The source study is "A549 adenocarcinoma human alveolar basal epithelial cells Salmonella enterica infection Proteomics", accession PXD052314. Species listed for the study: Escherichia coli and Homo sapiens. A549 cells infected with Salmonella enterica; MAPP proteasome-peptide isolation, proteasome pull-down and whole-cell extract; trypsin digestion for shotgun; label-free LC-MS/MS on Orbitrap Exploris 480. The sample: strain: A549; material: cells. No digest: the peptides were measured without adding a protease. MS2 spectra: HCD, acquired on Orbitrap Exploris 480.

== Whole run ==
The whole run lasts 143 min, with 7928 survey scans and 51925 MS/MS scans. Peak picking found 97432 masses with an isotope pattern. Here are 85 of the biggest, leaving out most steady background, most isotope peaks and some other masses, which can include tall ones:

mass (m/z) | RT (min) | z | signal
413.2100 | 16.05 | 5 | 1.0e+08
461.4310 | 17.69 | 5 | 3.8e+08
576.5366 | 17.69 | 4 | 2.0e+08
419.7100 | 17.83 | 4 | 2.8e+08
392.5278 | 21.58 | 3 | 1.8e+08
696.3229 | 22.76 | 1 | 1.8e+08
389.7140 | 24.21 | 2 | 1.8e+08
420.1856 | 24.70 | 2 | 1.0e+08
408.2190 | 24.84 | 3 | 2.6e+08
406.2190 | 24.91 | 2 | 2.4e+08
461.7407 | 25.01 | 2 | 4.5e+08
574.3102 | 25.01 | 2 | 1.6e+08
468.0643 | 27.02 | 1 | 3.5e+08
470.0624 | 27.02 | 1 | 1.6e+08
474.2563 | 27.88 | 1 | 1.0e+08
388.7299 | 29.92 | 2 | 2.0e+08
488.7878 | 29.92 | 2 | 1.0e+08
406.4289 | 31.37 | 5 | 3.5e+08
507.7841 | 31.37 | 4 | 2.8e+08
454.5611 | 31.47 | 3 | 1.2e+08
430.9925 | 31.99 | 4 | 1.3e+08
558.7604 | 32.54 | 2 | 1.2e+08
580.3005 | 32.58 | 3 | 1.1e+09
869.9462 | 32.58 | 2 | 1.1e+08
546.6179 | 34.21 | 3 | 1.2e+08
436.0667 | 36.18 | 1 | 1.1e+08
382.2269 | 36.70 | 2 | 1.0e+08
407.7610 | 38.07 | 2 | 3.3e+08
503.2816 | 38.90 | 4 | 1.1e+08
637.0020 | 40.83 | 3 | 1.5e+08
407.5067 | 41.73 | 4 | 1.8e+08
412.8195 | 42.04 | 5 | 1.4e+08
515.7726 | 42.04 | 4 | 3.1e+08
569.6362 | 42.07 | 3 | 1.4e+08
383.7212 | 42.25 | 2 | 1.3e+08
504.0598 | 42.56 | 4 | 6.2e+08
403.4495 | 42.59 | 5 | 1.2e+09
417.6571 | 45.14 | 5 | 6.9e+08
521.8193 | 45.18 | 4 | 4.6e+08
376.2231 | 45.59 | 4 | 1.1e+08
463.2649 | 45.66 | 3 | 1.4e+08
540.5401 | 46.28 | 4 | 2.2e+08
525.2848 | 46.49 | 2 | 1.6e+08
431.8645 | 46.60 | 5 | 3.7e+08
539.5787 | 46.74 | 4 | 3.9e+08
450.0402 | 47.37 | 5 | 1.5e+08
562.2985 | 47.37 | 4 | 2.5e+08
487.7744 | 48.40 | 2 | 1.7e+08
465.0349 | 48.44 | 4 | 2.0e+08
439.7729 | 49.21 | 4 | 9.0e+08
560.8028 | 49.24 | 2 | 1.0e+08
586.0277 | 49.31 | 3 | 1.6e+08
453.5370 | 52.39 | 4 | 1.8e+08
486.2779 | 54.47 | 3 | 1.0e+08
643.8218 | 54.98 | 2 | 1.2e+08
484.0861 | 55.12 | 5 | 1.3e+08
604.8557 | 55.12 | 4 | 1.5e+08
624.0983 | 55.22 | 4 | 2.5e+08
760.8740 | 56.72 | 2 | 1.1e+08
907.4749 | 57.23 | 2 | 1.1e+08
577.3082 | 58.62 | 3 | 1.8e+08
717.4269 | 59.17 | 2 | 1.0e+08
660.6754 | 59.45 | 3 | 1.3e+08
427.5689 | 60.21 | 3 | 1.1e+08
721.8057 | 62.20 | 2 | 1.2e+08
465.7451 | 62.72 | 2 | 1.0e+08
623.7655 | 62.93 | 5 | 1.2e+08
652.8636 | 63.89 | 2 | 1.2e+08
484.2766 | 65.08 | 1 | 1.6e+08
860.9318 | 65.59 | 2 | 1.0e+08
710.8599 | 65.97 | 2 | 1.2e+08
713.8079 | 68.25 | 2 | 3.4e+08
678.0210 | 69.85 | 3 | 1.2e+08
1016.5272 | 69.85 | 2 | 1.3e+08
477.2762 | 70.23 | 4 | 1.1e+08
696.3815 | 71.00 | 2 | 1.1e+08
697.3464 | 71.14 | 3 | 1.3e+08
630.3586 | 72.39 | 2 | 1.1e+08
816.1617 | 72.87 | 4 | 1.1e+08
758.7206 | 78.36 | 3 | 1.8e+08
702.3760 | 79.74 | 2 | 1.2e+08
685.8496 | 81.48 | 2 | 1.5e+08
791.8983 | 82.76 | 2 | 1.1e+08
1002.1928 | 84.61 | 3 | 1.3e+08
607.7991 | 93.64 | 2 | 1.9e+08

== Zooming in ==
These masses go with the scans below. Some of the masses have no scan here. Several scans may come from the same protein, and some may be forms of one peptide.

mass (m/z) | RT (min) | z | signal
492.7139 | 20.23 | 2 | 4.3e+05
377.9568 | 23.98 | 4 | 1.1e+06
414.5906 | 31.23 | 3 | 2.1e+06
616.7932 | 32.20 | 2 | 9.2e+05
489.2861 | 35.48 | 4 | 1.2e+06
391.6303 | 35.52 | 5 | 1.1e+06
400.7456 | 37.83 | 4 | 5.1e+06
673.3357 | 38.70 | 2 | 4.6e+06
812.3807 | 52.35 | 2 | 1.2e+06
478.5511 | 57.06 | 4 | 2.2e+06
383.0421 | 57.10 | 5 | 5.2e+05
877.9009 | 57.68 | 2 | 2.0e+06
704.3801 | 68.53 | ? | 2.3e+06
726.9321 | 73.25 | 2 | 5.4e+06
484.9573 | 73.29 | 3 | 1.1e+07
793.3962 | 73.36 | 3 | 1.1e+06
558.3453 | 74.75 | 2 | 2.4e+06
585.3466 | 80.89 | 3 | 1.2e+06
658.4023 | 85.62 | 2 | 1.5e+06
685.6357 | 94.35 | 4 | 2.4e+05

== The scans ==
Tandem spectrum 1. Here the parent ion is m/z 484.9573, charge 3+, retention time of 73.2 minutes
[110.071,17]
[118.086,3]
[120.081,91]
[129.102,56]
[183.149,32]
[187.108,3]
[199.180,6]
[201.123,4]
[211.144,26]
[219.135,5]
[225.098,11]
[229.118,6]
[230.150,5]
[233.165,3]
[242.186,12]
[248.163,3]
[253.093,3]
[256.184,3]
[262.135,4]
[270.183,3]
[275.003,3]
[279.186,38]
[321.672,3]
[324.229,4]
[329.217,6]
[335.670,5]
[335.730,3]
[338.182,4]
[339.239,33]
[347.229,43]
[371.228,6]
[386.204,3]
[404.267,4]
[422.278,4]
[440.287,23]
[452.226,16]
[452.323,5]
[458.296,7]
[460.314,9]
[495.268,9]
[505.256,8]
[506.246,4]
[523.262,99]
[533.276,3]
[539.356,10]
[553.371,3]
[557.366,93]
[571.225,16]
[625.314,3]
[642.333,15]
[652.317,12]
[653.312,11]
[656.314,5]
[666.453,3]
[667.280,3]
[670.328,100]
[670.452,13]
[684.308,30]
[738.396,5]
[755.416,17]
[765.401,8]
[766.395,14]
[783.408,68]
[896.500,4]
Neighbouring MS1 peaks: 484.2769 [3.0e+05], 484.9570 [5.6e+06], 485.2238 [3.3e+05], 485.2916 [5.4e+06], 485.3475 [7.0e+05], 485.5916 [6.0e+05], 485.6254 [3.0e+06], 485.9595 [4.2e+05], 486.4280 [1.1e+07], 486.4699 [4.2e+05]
Peak labels: 118.086 (y1) | 219.135 (y2) | 347.229 (y3) | 460.314 (y4) | 557.366 (y5) | 279.186 (y5^2+) | 670.452 (y6) | 335.730 (y6^2+) | 225.098 (b2) | 338.182 (b3) | 452.226 (b4) | 523.262 (b5) | 262.135 (b5^2+) | 670.328 (b6) | 335.670 (b6^2+) | 783.408 (b7) | 896.500 (b8) | 201.123 (y2-H2O) | 329.217 (y3-H2O) | 539.356 (y5-H2O) | 270.183 (y5-H2O^2+) | 505.256 (b5-H2O) | 652.317 (b6-H2O) | 653.312 (b6-NH3) | 765.401 (b7-H2O) | 766.395 (b7-NH3) | 495.268 (a5) | 642.333 (a6) | 755.416 (a7) | 183.149 (int(LP-CO)) | 211.144 (int(LP)) | 230.150 (int(KT)) | 242.186 (int(IK)) | 324.229 (int(LLP)) | 339.239 (int(PIK)) | 386.204 (int(SLNA)) | 440.287 (int(PIKT)) | 452.323 (int(LPIK)) | 110.071 (H immonium) | 120.081 (F immonium)
Match: HSLNAFLLPIKTV
Certainty: 0.99

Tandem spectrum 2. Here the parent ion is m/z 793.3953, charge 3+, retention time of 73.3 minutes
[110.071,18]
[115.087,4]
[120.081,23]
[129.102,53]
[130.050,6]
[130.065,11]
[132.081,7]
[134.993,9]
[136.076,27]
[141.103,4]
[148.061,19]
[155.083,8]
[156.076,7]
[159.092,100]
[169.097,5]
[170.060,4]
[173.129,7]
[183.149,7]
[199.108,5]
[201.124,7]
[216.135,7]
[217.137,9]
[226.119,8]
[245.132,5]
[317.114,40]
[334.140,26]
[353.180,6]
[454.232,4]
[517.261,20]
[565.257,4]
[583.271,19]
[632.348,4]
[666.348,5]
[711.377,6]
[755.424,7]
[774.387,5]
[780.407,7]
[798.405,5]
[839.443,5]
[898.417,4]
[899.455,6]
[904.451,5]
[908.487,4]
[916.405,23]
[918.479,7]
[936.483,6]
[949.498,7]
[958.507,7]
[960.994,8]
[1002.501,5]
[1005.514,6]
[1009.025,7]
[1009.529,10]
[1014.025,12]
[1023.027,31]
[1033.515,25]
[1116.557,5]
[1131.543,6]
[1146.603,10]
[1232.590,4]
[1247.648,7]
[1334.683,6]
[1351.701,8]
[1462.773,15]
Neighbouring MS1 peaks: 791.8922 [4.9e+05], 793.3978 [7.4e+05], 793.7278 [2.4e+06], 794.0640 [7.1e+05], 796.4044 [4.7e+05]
Peak labels: 148.061 (y1) | 334.140 (y2) | 916.405 (y8) | 1131.543 (y10) | 1232.590 (y11) | 155.083 (b2) | 755.424 (b7) | 918.479 (b8) | 1033.515 (b9) | 517.261 (b9^2+) | 1146.603 (b10) | 1247.648 (b11) | 1334.683 (b12) | 1462.773 (b13) | 780.407 (b14^2+) | 958.507 (b18^2+) | 1023.027 (b19^2+) | 130.050 (y1-H2O) | 899.455 (b17-NH3^2+) | 949.498 (b18-H2O^2+) | 1014.025 (b19-H2O^2+) | 1005.514 (a9) | 173.129 (int(IS-CO)) | 201.124 (int(IS)) | 216.135 (int(SK)) | 217.137 (int(IM-CO)) | 245.132 (int(IM)) | 353.180 (int(PPGT)) | 454.232 (int(PPGTT)) | 583.271 (int(PPGTTE)) | 136.076 (Y immonium) | 159.092 (W immonium)
Match: PGISRIMYDLTSKPPGTTEWE
Certainty: 0.99

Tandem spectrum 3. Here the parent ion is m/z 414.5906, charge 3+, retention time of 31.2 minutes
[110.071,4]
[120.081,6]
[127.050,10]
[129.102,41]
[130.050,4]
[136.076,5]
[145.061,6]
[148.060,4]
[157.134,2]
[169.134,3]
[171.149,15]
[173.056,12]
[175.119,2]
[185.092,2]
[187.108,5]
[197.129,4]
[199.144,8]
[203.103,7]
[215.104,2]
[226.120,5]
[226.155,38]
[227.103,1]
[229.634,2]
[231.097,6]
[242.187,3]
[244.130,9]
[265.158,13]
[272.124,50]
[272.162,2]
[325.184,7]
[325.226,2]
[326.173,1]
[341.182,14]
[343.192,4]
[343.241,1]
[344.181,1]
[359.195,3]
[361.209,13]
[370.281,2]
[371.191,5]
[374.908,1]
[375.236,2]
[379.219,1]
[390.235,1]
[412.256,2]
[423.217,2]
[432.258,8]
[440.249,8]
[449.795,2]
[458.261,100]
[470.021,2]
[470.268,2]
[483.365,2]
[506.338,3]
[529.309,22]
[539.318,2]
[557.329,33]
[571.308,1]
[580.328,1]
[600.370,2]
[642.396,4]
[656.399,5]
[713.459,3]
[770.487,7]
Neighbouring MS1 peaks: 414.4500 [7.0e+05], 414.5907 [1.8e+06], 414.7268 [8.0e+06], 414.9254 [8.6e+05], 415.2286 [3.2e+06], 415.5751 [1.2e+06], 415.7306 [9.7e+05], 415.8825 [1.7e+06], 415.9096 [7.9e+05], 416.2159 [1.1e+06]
Peak labels: 175.119 (y1) | 375.236 (y3) | 432.258 (y4) | 529.309 (y5) | 265.158 (y5^2+) | 642.396 (y6) | 770.487 (y7) | 449.795 (y8^2+) | 506.338 (y9^2+) | 231.097 (b2) | 344.181 (b3) | 600.370 (b5) | 713.459 (b6) | 326.173 (b3-H2O) | 203.103 (a2)
Match: TEIKKIPGISR
Certainty: 0.99

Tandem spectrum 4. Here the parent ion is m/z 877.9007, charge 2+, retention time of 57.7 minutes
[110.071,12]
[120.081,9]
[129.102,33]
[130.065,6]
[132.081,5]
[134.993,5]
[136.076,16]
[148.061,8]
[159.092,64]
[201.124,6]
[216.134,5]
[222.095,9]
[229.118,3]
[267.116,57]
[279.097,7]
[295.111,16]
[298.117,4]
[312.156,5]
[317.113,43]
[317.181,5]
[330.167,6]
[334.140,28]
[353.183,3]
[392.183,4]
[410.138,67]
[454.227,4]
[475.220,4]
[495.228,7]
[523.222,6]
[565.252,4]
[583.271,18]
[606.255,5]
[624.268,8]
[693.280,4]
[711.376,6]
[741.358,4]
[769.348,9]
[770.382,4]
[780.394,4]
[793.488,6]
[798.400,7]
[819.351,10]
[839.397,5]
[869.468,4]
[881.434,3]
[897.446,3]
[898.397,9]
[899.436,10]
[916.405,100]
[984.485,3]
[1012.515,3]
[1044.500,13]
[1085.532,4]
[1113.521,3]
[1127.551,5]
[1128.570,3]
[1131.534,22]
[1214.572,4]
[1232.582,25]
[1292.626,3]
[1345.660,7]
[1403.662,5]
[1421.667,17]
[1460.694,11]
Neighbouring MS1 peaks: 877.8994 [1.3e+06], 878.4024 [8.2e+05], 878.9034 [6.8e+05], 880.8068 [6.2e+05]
Against scan 2, the neutral mass is about 623.38 Da lighter. The peaks in common include scan 2's y1, y2, y8, y10 and y11. Shifted by that mass: scan 2's b9 to 410.138 (b3 here), b10 to 523.222 (b4 here), b11 to 624.268 (b5 here), b13 to 839.397 (b7 here).
Peak labels: 148.061 (y1) | 334.140 (y2) | 819.351 (y7) | 916.405 (y8) | 1044.500 (y9) | 1131.534 (y10) | 1232.582 (y11) | 1345.660 (y12) | 1460.694 (y13) | 295.111 (b2) | 410.138 (b3) | 523.222 (b4) | 624.268 (b5) | 839.397 (b7) | 1292.626 (b12) | 1421.667 (b13) | 898.397 (y8-H2O) | 1113.521 (y10-H2O) | 1214.572 (y11-H2O) | 606.255 (b5-H2O) | 1403.662 (b13-H2O) | 267.116 (a2) | 495.228 (a4) | 201.124 (int(DL-CO)) | 216.134 (int(SK)) | 229.118 (int(DL)) | 279.097 (int(YD)) | 312.156 (int(DLT-H2O)) | 317.181 (int(TSK)) | 330.167 (int(DLT)) | 353.183 (int(PPGT)) | 392.183 (int(YDL)) | 454.227 (int(PPGTT)) | 583.271 (int(PPGTTE)) | 136.076 (Y immonium) | 159.092 (W immonium)
Match: MYDLTSKPPGTTEWE
Certainty: 0.99

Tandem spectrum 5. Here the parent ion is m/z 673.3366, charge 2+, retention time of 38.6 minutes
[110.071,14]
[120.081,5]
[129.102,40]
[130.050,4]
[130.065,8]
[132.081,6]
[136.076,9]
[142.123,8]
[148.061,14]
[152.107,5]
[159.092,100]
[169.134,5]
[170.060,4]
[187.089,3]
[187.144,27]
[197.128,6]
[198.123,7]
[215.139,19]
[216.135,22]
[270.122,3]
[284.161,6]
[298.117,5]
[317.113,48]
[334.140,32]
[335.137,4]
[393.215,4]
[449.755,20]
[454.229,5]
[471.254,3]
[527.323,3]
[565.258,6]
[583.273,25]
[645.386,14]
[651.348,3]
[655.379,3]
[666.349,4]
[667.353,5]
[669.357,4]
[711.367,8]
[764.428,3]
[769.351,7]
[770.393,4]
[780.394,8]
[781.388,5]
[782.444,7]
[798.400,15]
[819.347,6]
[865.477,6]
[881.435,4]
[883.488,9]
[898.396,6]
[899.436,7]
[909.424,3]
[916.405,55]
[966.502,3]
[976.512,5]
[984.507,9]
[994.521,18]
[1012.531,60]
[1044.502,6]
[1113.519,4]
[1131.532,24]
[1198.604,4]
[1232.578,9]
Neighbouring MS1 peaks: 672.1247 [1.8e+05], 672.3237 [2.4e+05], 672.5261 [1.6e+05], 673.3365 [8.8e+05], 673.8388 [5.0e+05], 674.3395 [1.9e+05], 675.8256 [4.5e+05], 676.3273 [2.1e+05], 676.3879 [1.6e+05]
Against scan 4, this peptide measures about 409.13 Da lighter. Recurring here: that scan's y1, y2, y7, y8, y9, y10 and y11. Moved by the same mass: that scan's b5 to 215.139 (b2 here), b12 to 883.488 (b9 here), b13 to 1012.531 (b10 here).
Peak labels: 148.061 (y1) | 334.140 (y2) | 819.347 (y7) | 916.405 (y8) | 1044.502 (y9) | 1131.532 (y10) | 1232.578 (y11) | 215.139 (b2) | 527.323 (b5) | 782.444 (b8) | 883.488 (b9) | 1012.531 (b10) | 1198.604 (b11) | 130.050 (y1-H2O) | 898.396 (y8-H2O) | 1113.519 (y10-H2O) | 197.128 (b2-H2O) | 284.161 (b3-H2O) | 764.428 (b8-H2O) | 865.477 (b9-H2O) | 994.521 (b10-H2O) | 187.144 (a2) | 198.123 (int(SK-H2O)) | 216.135 (int(SK)) | 454.229 (int(PPGTT)) | 583.273 (int(PPGTTE)) | 159.092 (W immonium)
Match: LTSKPPGTTEWE
Certainty: 0.99

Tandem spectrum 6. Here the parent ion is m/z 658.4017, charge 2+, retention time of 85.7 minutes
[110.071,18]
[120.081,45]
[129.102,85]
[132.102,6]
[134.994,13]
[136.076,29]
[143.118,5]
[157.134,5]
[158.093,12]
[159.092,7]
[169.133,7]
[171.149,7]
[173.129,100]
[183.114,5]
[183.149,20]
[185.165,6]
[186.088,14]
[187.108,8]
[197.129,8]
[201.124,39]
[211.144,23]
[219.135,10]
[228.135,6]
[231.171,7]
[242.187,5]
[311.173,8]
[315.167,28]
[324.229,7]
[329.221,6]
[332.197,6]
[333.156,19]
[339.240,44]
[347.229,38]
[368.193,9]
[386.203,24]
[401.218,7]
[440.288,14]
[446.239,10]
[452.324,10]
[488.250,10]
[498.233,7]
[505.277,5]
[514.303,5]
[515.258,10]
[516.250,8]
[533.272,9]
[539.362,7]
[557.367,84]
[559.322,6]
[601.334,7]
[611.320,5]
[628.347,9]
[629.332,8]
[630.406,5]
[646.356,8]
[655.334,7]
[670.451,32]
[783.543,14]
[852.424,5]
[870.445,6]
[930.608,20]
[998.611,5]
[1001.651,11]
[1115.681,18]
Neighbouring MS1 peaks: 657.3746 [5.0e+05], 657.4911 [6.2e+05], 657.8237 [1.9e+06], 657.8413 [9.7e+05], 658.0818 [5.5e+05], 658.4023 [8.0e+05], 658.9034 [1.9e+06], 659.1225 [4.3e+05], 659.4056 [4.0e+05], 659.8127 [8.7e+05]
Compared with scan 1, the neutral mass is about 137.06 Da lighter. The peaks in common include that scan's y2, y3, y5 and y6. Shifted by that mass: that scan's b3 to 201.124 (b2 here), b4 to 315.167 (b3 here), b5 to 386.203 (b4 here), b6 to 533.272 (b5 here), b7 to 646.356 (b6 here).
Peak labels: 219.135 (y2) | 347.229 (y3) | 557.367 (y5) | 670.451 (y6) | 783.543 (y7) | 930.608 (y8) | 1001.651 (y9) | 1115.681 (y10) | 201.124 (b2) | 315.167 (b3) | 386.203 (b4) | 533.272 (b5) | 646.356 (b6) | 329.221 (y3-H2O) | 539.362 (y5-H2O) | 183.114 (b2-H2O) | 368.193 (b4-H2O) | 515.258 (b5-H2O) | 516.250 (b5-NH3) | 628.347 (b6-H2O) | 629.332 (b6-NH3) | 173.129 (a2) | 505.277 (a5) | 158.093 (int(NA-CO)) | 183.149 (int(LP-CO)) | 186.088 (int(NA)) | 211.144 (int(LP)) | 228.135 (int(LN)) | 242.187 (int(IK)) | 324.229 (int(LLP)) | 332.197 (int(AFL)) | 333.156 (int(NAF)) | 339.240 (int(PIK)) | 440.288 (int(PIKT)) | 446.239 (int(LNAF)) | 452.324 (int(LPIK)) | 120.081 (F immonium)
Match: SLNAFLLPIKTV
Certainty: 0.99

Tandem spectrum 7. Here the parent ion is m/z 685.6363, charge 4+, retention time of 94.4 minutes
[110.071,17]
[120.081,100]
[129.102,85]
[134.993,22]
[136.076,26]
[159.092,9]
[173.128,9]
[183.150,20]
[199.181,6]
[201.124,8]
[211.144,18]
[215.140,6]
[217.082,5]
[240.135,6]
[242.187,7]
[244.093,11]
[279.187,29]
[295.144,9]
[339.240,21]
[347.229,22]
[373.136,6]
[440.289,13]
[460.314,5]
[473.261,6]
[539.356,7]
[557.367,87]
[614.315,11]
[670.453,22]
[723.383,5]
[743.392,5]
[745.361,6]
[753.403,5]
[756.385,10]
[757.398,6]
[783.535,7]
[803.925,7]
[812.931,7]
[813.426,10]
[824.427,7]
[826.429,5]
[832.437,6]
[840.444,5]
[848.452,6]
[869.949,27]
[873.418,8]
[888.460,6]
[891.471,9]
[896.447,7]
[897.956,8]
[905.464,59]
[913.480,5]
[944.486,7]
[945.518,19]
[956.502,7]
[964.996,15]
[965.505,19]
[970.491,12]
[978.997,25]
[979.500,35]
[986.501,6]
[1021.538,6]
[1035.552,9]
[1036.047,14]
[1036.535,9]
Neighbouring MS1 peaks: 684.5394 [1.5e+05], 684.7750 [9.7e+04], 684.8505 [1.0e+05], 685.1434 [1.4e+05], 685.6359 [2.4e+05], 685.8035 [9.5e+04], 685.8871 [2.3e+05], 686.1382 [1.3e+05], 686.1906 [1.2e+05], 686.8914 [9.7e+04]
Relative to scan 1, this peptide measures about 1286.67 Da heavier. The peaks in common include that scan's y3, y4, y5, y5^2+ and y6. Shifted by that mass, divided by the ion's charge: that scan's b5^2+ to 905.464 (b16^2+ here), b6^2+ to 978.997 (b17^2+ here).
Peak labels: 347.229 (y3) | 460.314 (y4) | 557.367 (y5) | 279.187 (y5^2+) | 670.453 (y6) | 783.535 (y7) | 244.093 (b2) | 373.136 (b3) | 614.315 (b5) | 745.361 (b6) | 873.418 (b7) | 986.501 (b8) | 756.385 (b13^2+) | 812.931 (b14^2+) | 869.949 (b15^2+) | 905.464 (b16^2+) | 978.997 (b17^2+) | 1035.552 (b18^2+) | 201.124 (y2-H2O) | 539.356 (y5-H2O) | 803.925 (b14-H2O^2+) | 896.447 (b16-H2O^2+) | 970.491 (b17-NH3^2+) | 183.150 (int(LP-CO)) | 211.144 (int(LP)) | 215.140 (int(IT)) | 242.187 (int(KL)) | 339.240 (int(PIK)) | 440.289 (int(PIKT)) | 110.071 (H immonium) | 120.081 (F immonium) | 813.426 (b14^2+ isotope) | 979.500 (b17^2+ isotope) | 1036.047 (b18^2+ isotope)
Match: DQEKLMQITSLHSLNAFLLPIKTV
Certainty: 0.99

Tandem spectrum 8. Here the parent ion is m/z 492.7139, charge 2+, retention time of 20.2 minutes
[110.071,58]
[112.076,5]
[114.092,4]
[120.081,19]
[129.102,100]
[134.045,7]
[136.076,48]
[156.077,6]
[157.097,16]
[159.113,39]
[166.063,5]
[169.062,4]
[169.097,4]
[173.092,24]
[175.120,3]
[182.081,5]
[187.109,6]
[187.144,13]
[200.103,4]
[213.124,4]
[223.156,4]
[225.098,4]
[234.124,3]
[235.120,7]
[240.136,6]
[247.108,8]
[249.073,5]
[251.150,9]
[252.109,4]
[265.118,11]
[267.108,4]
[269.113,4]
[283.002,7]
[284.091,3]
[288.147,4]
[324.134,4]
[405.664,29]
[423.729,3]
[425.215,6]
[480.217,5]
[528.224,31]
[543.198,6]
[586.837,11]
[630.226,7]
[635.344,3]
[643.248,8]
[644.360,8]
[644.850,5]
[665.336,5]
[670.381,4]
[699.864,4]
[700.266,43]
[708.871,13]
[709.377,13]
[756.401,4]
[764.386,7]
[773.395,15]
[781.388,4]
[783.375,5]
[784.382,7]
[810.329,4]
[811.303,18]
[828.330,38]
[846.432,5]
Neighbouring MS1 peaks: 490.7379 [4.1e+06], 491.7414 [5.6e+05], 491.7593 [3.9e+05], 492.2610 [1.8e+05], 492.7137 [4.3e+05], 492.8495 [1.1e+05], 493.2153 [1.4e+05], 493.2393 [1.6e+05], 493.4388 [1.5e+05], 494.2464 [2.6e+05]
Peak labels: 182.081 (y1) | 269.113 (y2) | 425.215 (y3) | 528.224 (y4) | 643.248 (y5) | 700.266 (y6) | 828.330 (y7) | 157.097 (b2) | 811.303 (y7-NH3) | 405.664 (y7-H2O^2+) | 129.102 (a2) | 136.076 (Y immonium)
Match: GVQGDCRSY
Certainty: 0.99

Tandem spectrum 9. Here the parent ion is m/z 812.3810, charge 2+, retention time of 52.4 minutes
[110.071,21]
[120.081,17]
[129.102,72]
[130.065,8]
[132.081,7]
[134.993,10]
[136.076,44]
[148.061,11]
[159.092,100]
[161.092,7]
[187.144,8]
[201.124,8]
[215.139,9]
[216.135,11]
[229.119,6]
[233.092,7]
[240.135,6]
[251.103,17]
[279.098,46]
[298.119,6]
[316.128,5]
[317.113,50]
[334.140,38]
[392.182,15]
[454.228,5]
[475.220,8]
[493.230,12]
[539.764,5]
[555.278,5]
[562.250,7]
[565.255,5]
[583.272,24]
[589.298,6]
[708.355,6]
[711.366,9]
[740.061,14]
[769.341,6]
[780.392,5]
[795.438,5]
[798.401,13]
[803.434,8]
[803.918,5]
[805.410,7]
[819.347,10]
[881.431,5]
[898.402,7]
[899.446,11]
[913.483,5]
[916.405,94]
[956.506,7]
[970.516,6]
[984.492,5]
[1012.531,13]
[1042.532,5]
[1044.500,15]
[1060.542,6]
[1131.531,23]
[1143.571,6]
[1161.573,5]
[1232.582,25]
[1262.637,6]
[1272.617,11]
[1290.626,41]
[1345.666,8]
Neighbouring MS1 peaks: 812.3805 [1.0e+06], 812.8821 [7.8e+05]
Relative to scan 4, this peptide measures about 131.04 Da lighter. Shared peaks include that scan's y1, y2, y7, y8, y9, y10, y11 and y12. Shifted by that mass: scan 4's b3 to 279.098 (b2 here), b4 to 392.182 (b3 here), b5 to 493.230 (b4 here), b7 to 708.355 (b6 here), b12 to 1161.573 (b11 here).
Peak labels: 148.061 (y1) | 334.140 (y2) | 819.347 (y7) | 916.405 (y8) | 1044.500 (y9) | 1131.531 (y10) | 1232.582 (y11) | 1345.666 (y12) | 279.098 (b2) | 392.182 (b3) | 493.230 (b4) | 708.355 (b6) | 805.410 (b7) | 1161.573 (b11) | 1290.626 (b12) | 316.128 (y2-H2O) | 898.402 (y8-H2O) | 475.220 (b4-H2O) | 562.250 (b5-H2O) | 1143.571 (b11-H2O) | 1272.617 (b12-H2O) | 251.103 (a2) | 187.144 (int(LT-CO)) | 201.124 (int(DL-CO)) | 215.139 (int(LT)) | 216.135 (int(SK)) | 229.119 (int(DL)) | 454.228 (int(PPGTT)) | 583.272 (int(PPGTTE)) | 136.076 (Y immonium) | 159.092 (W immonium)
Match: YDLTSKPPGTTEWE
Certainty: 0.99

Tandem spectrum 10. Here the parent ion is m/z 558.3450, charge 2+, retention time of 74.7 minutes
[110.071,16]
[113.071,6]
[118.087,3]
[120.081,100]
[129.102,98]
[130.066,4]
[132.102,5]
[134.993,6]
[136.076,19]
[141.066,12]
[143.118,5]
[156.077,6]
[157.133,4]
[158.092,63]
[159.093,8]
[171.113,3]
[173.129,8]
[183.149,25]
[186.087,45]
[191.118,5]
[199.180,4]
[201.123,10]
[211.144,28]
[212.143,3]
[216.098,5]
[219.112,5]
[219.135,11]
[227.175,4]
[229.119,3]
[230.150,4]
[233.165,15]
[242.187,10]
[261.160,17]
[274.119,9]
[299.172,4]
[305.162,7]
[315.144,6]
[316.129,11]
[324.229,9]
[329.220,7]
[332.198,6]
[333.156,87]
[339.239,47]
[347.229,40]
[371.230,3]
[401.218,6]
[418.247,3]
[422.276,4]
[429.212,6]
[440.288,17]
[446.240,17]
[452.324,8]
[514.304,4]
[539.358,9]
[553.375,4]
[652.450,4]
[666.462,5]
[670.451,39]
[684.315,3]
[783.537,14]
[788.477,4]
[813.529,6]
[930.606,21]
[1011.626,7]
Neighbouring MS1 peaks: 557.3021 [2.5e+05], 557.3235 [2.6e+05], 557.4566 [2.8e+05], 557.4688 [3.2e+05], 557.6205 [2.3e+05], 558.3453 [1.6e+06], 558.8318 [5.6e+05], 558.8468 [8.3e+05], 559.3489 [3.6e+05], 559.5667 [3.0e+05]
Against scan 6, this peptide measures about 200.11 Da lighter. Recurring here: that scan's y2, y3, y6, y7 and y8. Moved by the same mass: that scan's b4 to 186.087 (b2 here), b5 to 333.156 (b3 here), b6 to 446.240 (b4 here).
Peak labels: 118.087 (y1) | 219.135 (y2) | 347.229 (y3) | 670.451 (y6) | 783.537 (y7) | 930.606 (y8) | 186.087 (b2) | 333.156 (b3) | 446.240 (b4) | 201.123 (y2-H2O) | 329.220 (y3-H2O) | 539.358 (y5-H2O) | 315.144 (b3-H2O) | 316.129 (b3-NH3) | 429.212 (b4-NH3) | 158.092 (a2) | 305.162 (a3) | 418.247 (a4) | 183.149 (int(LP-CO)) | 191.118 (int(AF-CO)) | 199.180 (int(LL-CO)) | 211.144 (int(LP)) | 219.112 (int(AF)) | 227.175 (int(LL)) | 230.150 (int(KT)) | 233.165 (int(FL-CO)) | 242.187 (int(IK)) | 261.160 (int(FL)) | 324.229 (int(LLP)) | 332.198 (int(AFL)) | 339.239 (int(PIK)) | 440.288 (int(PIKT)) | 452.324 (int(LPIK)) | 120.081 (F immonium)
Match: NAFLLPIKTV
Certainty: 0.99

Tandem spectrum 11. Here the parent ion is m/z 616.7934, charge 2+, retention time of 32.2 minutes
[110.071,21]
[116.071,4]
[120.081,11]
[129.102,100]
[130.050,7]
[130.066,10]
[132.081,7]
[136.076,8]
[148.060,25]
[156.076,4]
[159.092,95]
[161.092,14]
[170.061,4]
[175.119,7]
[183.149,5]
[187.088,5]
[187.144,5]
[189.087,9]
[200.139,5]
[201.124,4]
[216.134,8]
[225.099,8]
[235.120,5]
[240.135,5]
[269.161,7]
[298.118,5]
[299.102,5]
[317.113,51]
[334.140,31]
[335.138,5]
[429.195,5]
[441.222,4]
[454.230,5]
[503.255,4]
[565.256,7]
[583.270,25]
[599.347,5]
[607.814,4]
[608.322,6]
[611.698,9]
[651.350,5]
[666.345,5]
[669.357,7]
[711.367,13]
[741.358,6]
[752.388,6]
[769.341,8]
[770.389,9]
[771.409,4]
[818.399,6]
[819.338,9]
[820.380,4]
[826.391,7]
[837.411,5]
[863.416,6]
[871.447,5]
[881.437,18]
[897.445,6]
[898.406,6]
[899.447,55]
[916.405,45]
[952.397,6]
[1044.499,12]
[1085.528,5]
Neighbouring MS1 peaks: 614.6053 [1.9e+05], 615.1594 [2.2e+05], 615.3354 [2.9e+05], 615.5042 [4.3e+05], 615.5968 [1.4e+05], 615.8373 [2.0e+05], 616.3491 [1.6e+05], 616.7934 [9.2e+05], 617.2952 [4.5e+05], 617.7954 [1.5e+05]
Compared with scan 5, this peptide measures about 113.09 Da lighter. Recurring here: that scan's y1, y2, y8 and y9. Moved by the same mass: scan 5's b8 to 669.357 (b7 here), b10 to 899.447 (b9 here), b11 to 1085.528 (b10 here).
Peak labels: 148.060 (y1) | 334.140 (y2) | 916.405 (y8) | 1044.499 (y9) | 189.087 (b2) | 669.357 (b7) | 899.447 (b9) | 1085.528 (b10) | 130.050 (y1-H2O) | 651.350 (b7-H2O) | 752.388 (b8-H2O) | 881.437 (b9-H2O) | 441.222 (b9-H2O^2+) | 161.092 (a2) | 871.447 (a9) | 216.134 (int(SK)) | 454.230 (int(PPGTT)) | 583.270 (int(PPGTTE)) | 159.092 (W immonium)
Match: TSKPPGTTEWE
Certainty: 0.99

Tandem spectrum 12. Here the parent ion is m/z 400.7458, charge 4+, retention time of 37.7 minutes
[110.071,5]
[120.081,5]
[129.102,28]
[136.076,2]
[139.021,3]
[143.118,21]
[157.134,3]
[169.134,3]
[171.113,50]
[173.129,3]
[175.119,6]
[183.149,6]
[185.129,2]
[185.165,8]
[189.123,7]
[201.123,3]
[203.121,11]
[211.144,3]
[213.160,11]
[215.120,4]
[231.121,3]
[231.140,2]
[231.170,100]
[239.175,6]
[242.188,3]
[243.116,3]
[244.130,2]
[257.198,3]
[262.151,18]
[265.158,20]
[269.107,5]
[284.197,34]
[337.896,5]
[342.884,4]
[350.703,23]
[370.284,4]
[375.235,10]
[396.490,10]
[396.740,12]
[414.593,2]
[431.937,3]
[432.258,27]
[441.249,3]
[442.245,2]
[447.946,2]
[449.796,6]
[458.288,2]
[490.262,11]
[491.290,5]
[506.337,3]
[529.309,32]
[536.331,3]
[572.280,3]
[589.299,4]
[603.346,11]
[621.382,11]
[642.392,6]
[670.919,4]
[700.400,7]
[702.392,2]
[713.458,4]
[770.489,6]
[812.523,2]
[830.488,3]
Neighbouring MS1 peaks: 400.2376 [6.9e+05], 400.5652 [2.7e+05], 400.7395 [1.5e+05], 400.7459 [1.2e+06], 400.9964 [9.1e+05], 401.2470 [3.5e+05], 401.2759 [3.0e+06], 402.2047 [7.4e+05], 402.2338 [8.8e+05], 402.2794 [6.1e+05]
Relative to scan 3, this peptide measures about 358.20 Da heavier. Recurring here: that scan's y3, y4, y5, y5^2+, y6, y7, y8^2+ and y9^2+. Shifted by that mass: scan 3's b2 to 589.299 (b5 here), b3 to 702.392 (b6 here).
Peak labels: 175.119 (y1) | 262.151 (y2) | 375.235 (y3) | 432.258 (y4) | 529.309 (y5) | 265.158 (y5^2+) | 642.392 (y6) | 770.489 (y7) | 449.796 (y8^2+) | 506.337 (y9^2+) | 337.896 (y9^3+) | 621.382 (y11^2+) | 414.593 (y11^3+) | 670.919 (y12^2+) | 491.290 (y13^3+) | 589.299 (b5) | 702.392 (b6) | 830.488 (b7) | 536.331 (b9^2+) | 243.116 (b2-NH3) | 442.245 (b4-H2O) | 572.280 (b5-NH3) | 396.490 (prec-NH3^4+) | 370.284 (int(IKK)) | 396.740 (prec-NH3^4+ isotope)
Match: KMVTEIKKIPGISR
Certainty: 0.99

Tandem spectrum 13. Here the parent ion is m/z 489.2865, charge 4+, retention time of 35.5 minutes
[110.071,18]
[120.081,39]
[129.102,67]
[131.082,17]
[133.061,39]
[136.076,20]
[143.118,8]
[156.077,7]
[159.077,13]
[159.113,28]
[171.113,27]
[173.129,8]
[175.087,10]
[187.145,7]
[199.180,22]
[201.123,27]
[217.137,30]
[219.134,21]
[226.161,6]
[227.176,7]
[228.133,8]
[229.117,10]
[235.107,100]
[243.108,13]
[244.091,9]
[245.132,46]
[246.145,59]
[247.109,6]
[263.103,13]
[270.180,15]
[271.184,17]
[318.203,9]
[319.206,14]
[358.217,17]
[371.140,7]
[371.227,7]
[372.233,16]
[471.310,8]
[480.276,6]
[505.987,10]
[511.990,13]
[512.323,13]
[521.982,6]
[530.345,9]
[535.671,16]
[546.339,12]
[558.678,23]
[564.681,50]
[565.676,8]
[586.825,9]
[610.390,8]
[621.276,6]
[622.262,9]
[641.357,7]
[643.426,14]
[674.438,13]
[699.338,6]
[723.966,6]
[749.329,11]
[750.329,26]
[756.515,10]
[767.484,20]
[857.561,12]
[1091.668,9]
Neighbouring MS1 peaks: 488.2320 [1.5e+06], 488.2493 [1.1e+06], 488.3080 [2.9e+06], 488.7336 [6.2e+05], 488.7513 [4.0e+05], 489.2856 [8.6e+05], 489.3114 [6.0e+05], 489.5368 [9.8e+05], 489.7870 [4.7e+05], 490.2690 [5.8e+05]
Peak labels: 530.345 (y4) | 643.426 (y5) | 756.515 (y6) | 857.561 (y7) | 1091.668 (y9) | 546.339 (y9^2+) | 610.390 (y10^2+) | 674.438 (y11^2+) | 723.966 (y12^2+) | 767.484 (y13^2+) | 511.990 (y13^3+) | 535.671 (y14^3+) | 564.681 (y15^3+) | 263.103 (b2) | 129.102 (y1-H2O) | 235.107 (a2) | 110.071 (H immonium) | 120.081 (F immonium) | 512.323 (y13^3+ isotope)
Match: DFSASVKKPHTLLQRVK
Certainty: 0.99

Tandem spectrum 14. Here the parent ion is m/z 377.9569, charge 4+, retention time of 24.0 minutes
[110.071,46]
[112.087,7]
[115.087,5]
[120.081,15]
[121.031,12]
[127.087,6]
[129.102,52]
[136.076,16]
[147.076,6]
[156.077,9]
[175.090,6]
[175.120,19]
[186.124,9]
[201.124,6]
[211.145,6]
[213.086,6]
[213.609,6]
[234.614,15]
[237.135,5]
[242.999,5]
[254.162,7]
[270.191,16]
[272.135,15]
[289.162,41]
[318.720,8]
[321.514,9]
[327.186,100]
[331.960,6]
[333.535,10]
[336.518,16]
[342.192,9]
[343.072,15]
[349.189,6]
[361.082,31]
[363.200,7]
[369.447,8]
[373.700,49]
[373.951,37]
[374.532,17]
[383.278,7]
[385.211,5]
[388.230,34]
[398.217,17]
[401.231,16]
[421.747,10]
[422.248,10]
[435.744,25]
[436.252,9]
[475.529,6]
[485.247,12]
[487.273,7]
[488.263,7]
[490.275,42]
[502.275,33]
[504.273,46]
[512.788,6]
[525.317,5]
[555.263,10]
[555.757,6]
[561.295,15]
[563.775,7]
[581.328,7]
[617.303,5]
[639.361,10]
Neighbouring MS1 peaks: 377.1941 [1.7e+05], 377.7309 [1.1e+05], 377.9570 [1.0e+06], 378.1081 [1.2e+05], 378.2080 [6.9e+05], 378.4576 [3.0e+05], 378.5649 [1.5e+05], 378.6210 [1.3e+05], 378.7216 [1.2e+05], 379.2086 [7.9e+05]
Peak labels: 175.120 (y1) | 289.162 (y2) | 388.230 (y3) | 502.275 (y4) | 563.775 (y9^2+) | 270.191 (b2) | 383.278 (b3) | 318.720 (b5^2+) | 435.744 (b7^2+) | 504.273 (b8^2+) | 336.518 (b8^3+) | 561.295 (b9^2+) | 374.532 (b9^3+) | 272.135 (y2-NH3) | 485.247 (y4-NH3) | 555.263 (y9-NH3^2+) | 127.087 (b2-NH3^2+) | 373.700 (prec-NH3^4+) | 211.145 (int(IP)) | 254.162 (int(PR)) | 110.071 (H immonium) | 112.087 (R-NH3 immonium) | 373.951 (prec-NH3^4+ isotope)
Match: RLIPRMCHNVNR
Certainty: 0.99

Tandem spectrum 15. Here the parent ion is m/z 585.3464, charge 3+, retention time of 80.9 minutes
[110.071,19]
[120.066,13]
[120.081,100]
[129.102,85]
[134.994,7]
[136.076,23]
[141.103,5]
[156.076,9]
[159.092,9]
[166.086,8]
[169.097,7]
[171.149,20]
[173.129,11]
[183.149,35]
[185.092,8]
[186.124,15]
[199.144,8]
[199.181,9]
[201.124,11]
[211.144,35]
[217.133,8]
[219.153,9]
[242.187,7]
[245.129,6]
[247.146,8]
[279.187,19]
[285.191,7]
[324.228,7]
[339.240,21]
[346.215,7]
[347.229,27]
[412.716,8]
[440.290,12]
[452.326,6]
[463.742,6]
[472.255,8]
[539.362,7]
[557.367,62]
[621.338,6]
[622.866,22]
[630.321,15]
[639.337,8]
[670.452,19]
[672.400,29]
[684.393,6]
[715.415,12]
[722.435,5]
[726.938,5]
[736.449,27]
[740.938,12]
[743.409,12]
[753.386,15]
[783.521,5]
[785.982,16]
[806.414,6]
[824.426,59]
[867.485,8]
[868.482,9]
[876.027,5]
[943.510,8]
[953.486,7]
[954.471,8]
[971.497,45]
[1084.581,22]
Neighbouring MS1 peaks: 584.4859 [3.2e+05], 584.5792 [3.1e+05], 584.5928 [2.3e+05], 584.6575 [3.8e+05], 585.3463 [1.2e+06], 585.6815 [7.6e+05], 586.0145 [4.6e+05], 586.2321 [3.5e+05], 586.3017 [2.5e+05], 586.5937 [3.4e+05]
Compared with scan 1, the neutral mass is about 301.17 Da heavier. Shared peaks include scan 1's y3, y5, y5^2+ and y6. Moved by the same mass, divided by the ion's charge: that scan's b3 to 639.337 (b6 here), b4 to 753.386 (b7 here), b5 to 824.426 (b8 here), b5^2+ to 412.716 (b8^2+ here), b6 to 971.497 (b9 here).
Peak labels: 347.229 (y3) | 557.367 (y5) | 279.187 (y5^2+) | 670.452 (y6) | 783.521 (y7) | 726.938 (y13^2+) | 639.337 (b6) | 753.386 (b7) | 824.426 (b8) | 412.716 (b8^2+) | 971.497 (b9) | 1084.581 (b10) | 201.124 (y2-H2O) | 539.362 (y5-H2O) | 621.338 (b6-H2O) | 806.414 (b8-H2O) | 953.486 (b9-H2O) | 954.471 (b9-NH3) | 183.149 (int(LP-CO)) | 211.144 (int(LP)) | 242.187 (int(IK)) | 324.228 (int(LLP)) | 339.240 (int(PIK)) | 452.326 (int(LPIK)) | 110.071 (H immonium) | 120.081 (F immonium)
Match: TSLHSLNAFLLPIKTV
Certainty: 0.99

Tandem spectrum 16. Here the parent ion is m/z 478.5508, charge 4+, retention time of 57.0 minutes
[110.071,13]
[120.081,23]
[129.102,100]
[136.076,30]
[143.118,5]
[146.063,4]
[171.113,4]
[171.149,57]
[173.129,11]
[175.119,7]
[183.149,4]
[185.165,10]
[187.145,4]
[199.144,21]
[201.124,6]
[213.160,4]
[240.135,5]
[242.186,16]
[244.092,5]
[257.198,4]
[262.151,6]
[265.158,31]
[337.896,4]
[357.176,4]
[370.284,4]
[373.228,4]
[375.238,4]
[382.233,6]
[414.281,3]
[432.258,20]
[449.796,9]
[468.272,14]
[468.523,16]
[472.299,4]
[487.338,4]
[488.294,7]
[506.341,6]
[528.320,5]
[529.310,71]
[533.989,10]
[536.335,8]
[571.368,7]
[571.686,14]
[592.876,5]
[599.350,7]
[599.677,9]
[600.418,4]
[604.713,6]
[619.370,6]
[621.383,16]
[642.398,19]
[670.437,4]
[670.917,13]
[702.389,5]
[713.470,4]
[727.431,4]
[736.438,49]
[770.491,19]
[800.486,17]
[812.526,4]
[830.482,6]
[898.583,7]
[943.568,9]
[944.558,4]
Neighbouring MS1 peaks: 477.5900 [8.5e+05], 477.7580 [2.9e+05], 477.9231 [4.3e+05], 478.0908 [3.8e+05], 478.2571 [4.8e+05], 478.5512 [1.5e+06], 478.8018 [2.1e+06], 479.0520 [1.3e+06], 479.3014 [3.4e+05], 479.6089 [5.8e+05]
Relative to scan 12, this peptide measures about 311.22 Da heavier. The peaks in common include that scan's y5^2+, y6, y7, y8^2+, y9^2+, y9^3+, y11^2+ and y12^2+.
Peak labels: 175.119 (y1) | 262.151 (y2) | 375.238 (y3) | 432.258 (y4) | 529.310 (y5) | 265.158 (y5^2+) | 642.398 (y6) | 770.491 (y7) | 898.583 (y8) | 449.796 (y8^2+) | 506.341 (y9^2+) | 337.896 (y9^3+) | 621.383 (y11^2+) | 670.917 (y12^2+) | 736.438 (y13^2+) | 800.486 (y14^2+) | 533.989 (y14^3+) | 571.686 (y15^3+) | 604.713 (y16^3+) | 199.144 (b2) | 571.368 (b5) | 670.437 (b6) | 727.431 (y13-H2O^2+) | 171.149 (a2) | 143.118 (int(GI-CO)) | 171.113 (int(GI)) | 173.129 (int(VT-CO)) | 185.165 (int(VL-CO)) | 201.124 (int(VT)) | 213.160 (int(VL)) | 242.186 (int(LK)) | 257.198 (int(KK)) | 370.284 (int(IKK)) | 373.228 (int(LKM)) | 472.299 (int(VLKM))
Match: VVLKMVTEIKKIPGISR
Certainty: 0.99

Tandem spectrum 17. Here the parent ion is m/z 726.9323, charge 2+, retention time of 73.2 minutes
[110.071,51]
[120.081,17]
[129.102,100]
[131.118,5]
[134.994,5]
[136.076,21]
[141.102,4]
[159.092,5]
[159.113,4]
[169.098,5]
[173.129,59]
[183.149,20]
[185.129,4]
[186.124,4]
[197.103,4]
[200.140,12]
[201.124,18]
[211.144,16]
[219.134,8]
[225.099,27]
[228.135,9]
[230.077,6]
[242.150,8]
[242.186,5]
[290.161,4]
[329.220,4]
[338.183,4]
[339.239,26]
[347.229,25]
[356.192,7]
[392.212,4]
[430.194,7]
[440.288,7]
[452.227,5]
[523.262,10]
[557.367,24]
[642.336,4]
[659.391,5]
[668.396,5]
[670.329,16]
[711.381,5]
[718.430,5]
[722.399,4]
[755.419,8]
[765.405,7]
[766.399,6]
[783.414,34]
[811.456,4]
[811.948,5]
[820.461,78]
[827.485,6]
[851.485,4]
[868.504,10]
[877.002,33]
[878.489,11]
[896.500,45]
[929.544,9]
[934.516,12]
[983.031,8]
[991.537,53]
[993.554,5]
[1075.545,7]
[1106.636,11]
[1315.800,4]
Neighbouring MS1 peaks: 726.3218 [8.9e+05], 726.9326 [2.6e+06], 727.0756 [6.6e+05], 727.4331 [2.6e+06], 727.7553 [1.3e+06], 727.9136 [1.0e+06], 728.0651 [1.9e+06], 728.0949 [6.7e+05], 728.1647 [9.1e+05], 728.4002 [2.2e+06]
Same neutral mass as scan 1, at another charge and at about the same time. Shared peaks include scan 1's b4, b5, b6, b7, b8, y2, y3 and y5.
Peak labels: 219.134 (y2) | 347.229 (y3) | 557.367 (y5) | 1315.800 (y12) | 225.099 (b2) | 338.183 (b3) | 452.227 (b4) | 523.262 (b5) | 670.329 (b6) | 783.414 (b7) | 392.212 (b7^2+) | 896.500 (b8) | 993.554 (b9) | 1106.636 (b10) | 668.396 (b12^2+) | 201.124 (y2-H2O) | 329.220 (y3-H2O) | 765.405 (b7-H2O) | 878.489 (b8-H2O) | 659.391 (b12-H2O^2+) | 197.103 (a2) | 642.336 (a6) | 755.419 (a7) | 868.504 (a8) | 339.239 (int(PIK)) | 440.288 (int(PIKT)) | 110.071 (H immonium) | 120.081 (F immonium)
Match: HSLNAFLLPIKTV
Certainty: 0.99

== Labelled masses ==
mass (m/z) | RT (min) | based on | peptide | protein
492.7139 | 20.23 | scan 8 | GVQGDCRSY | GMPS
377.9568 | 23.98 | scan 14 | RLIPRMCHNVNR | GMPS
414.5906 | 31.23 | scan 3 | TEIKKIPGISR | GMPS
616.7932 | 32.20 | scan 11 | TSKPPGTTEWE | GMPS
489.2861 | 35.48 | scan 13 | DFSASVKKPHTLLQRVK | GMPS
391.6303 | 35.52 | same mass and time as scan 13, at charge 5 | DFSASVKKPHTLLQRVK | GMPS
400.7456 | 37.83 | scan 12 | KMVTEIKKIPGISR | GMPS
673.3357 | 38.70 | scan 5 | LTSKPPGTTEWE | GMPS
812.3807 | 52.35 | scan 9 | YDLTSKPPGTTEWE | GMPS
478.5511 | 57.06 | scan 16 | VVLKMVTEIKKIPGISR | GMPS
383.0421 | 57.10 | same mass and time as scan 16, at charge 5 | VVLKMVTEIKKIPGISR | GMPS
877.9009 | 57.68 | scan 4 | MYDLTSKPPGTTEWE | GMPS
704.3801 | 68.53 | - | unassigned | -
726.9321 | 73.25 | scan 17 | HSLNAFLLPIKTV | GMPS
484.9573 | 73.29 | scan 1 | HSLNAFLLPIKTV | GMPS
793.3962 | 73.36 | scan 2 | PGISRIMYDLTSKPPGTTEWE | GMPS
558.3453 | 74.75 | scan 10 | NAFLLPIKTV | GMPS
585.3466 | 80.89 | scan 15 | TSLHSLNAFLLPIKTV | GMPS
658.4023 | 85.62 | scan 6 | SLNAFLLPIKTV | GMPS
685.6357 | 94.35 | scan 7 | DQEKLMQITSLHSLNAFLLPIKTV | GMPS

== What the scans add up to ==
- Scans 1, 2, 3, 4, 5, 6, 7, 8, 9, 10, 11, 12, 13, 14, 15, 16 and 17: 16 peptides of GMP synthase [glutamine-hydrolyzing] (GMPS, P49915). These scans cover residues 471-487, 494-526, 548-559 and 661-693 of its 693 residues.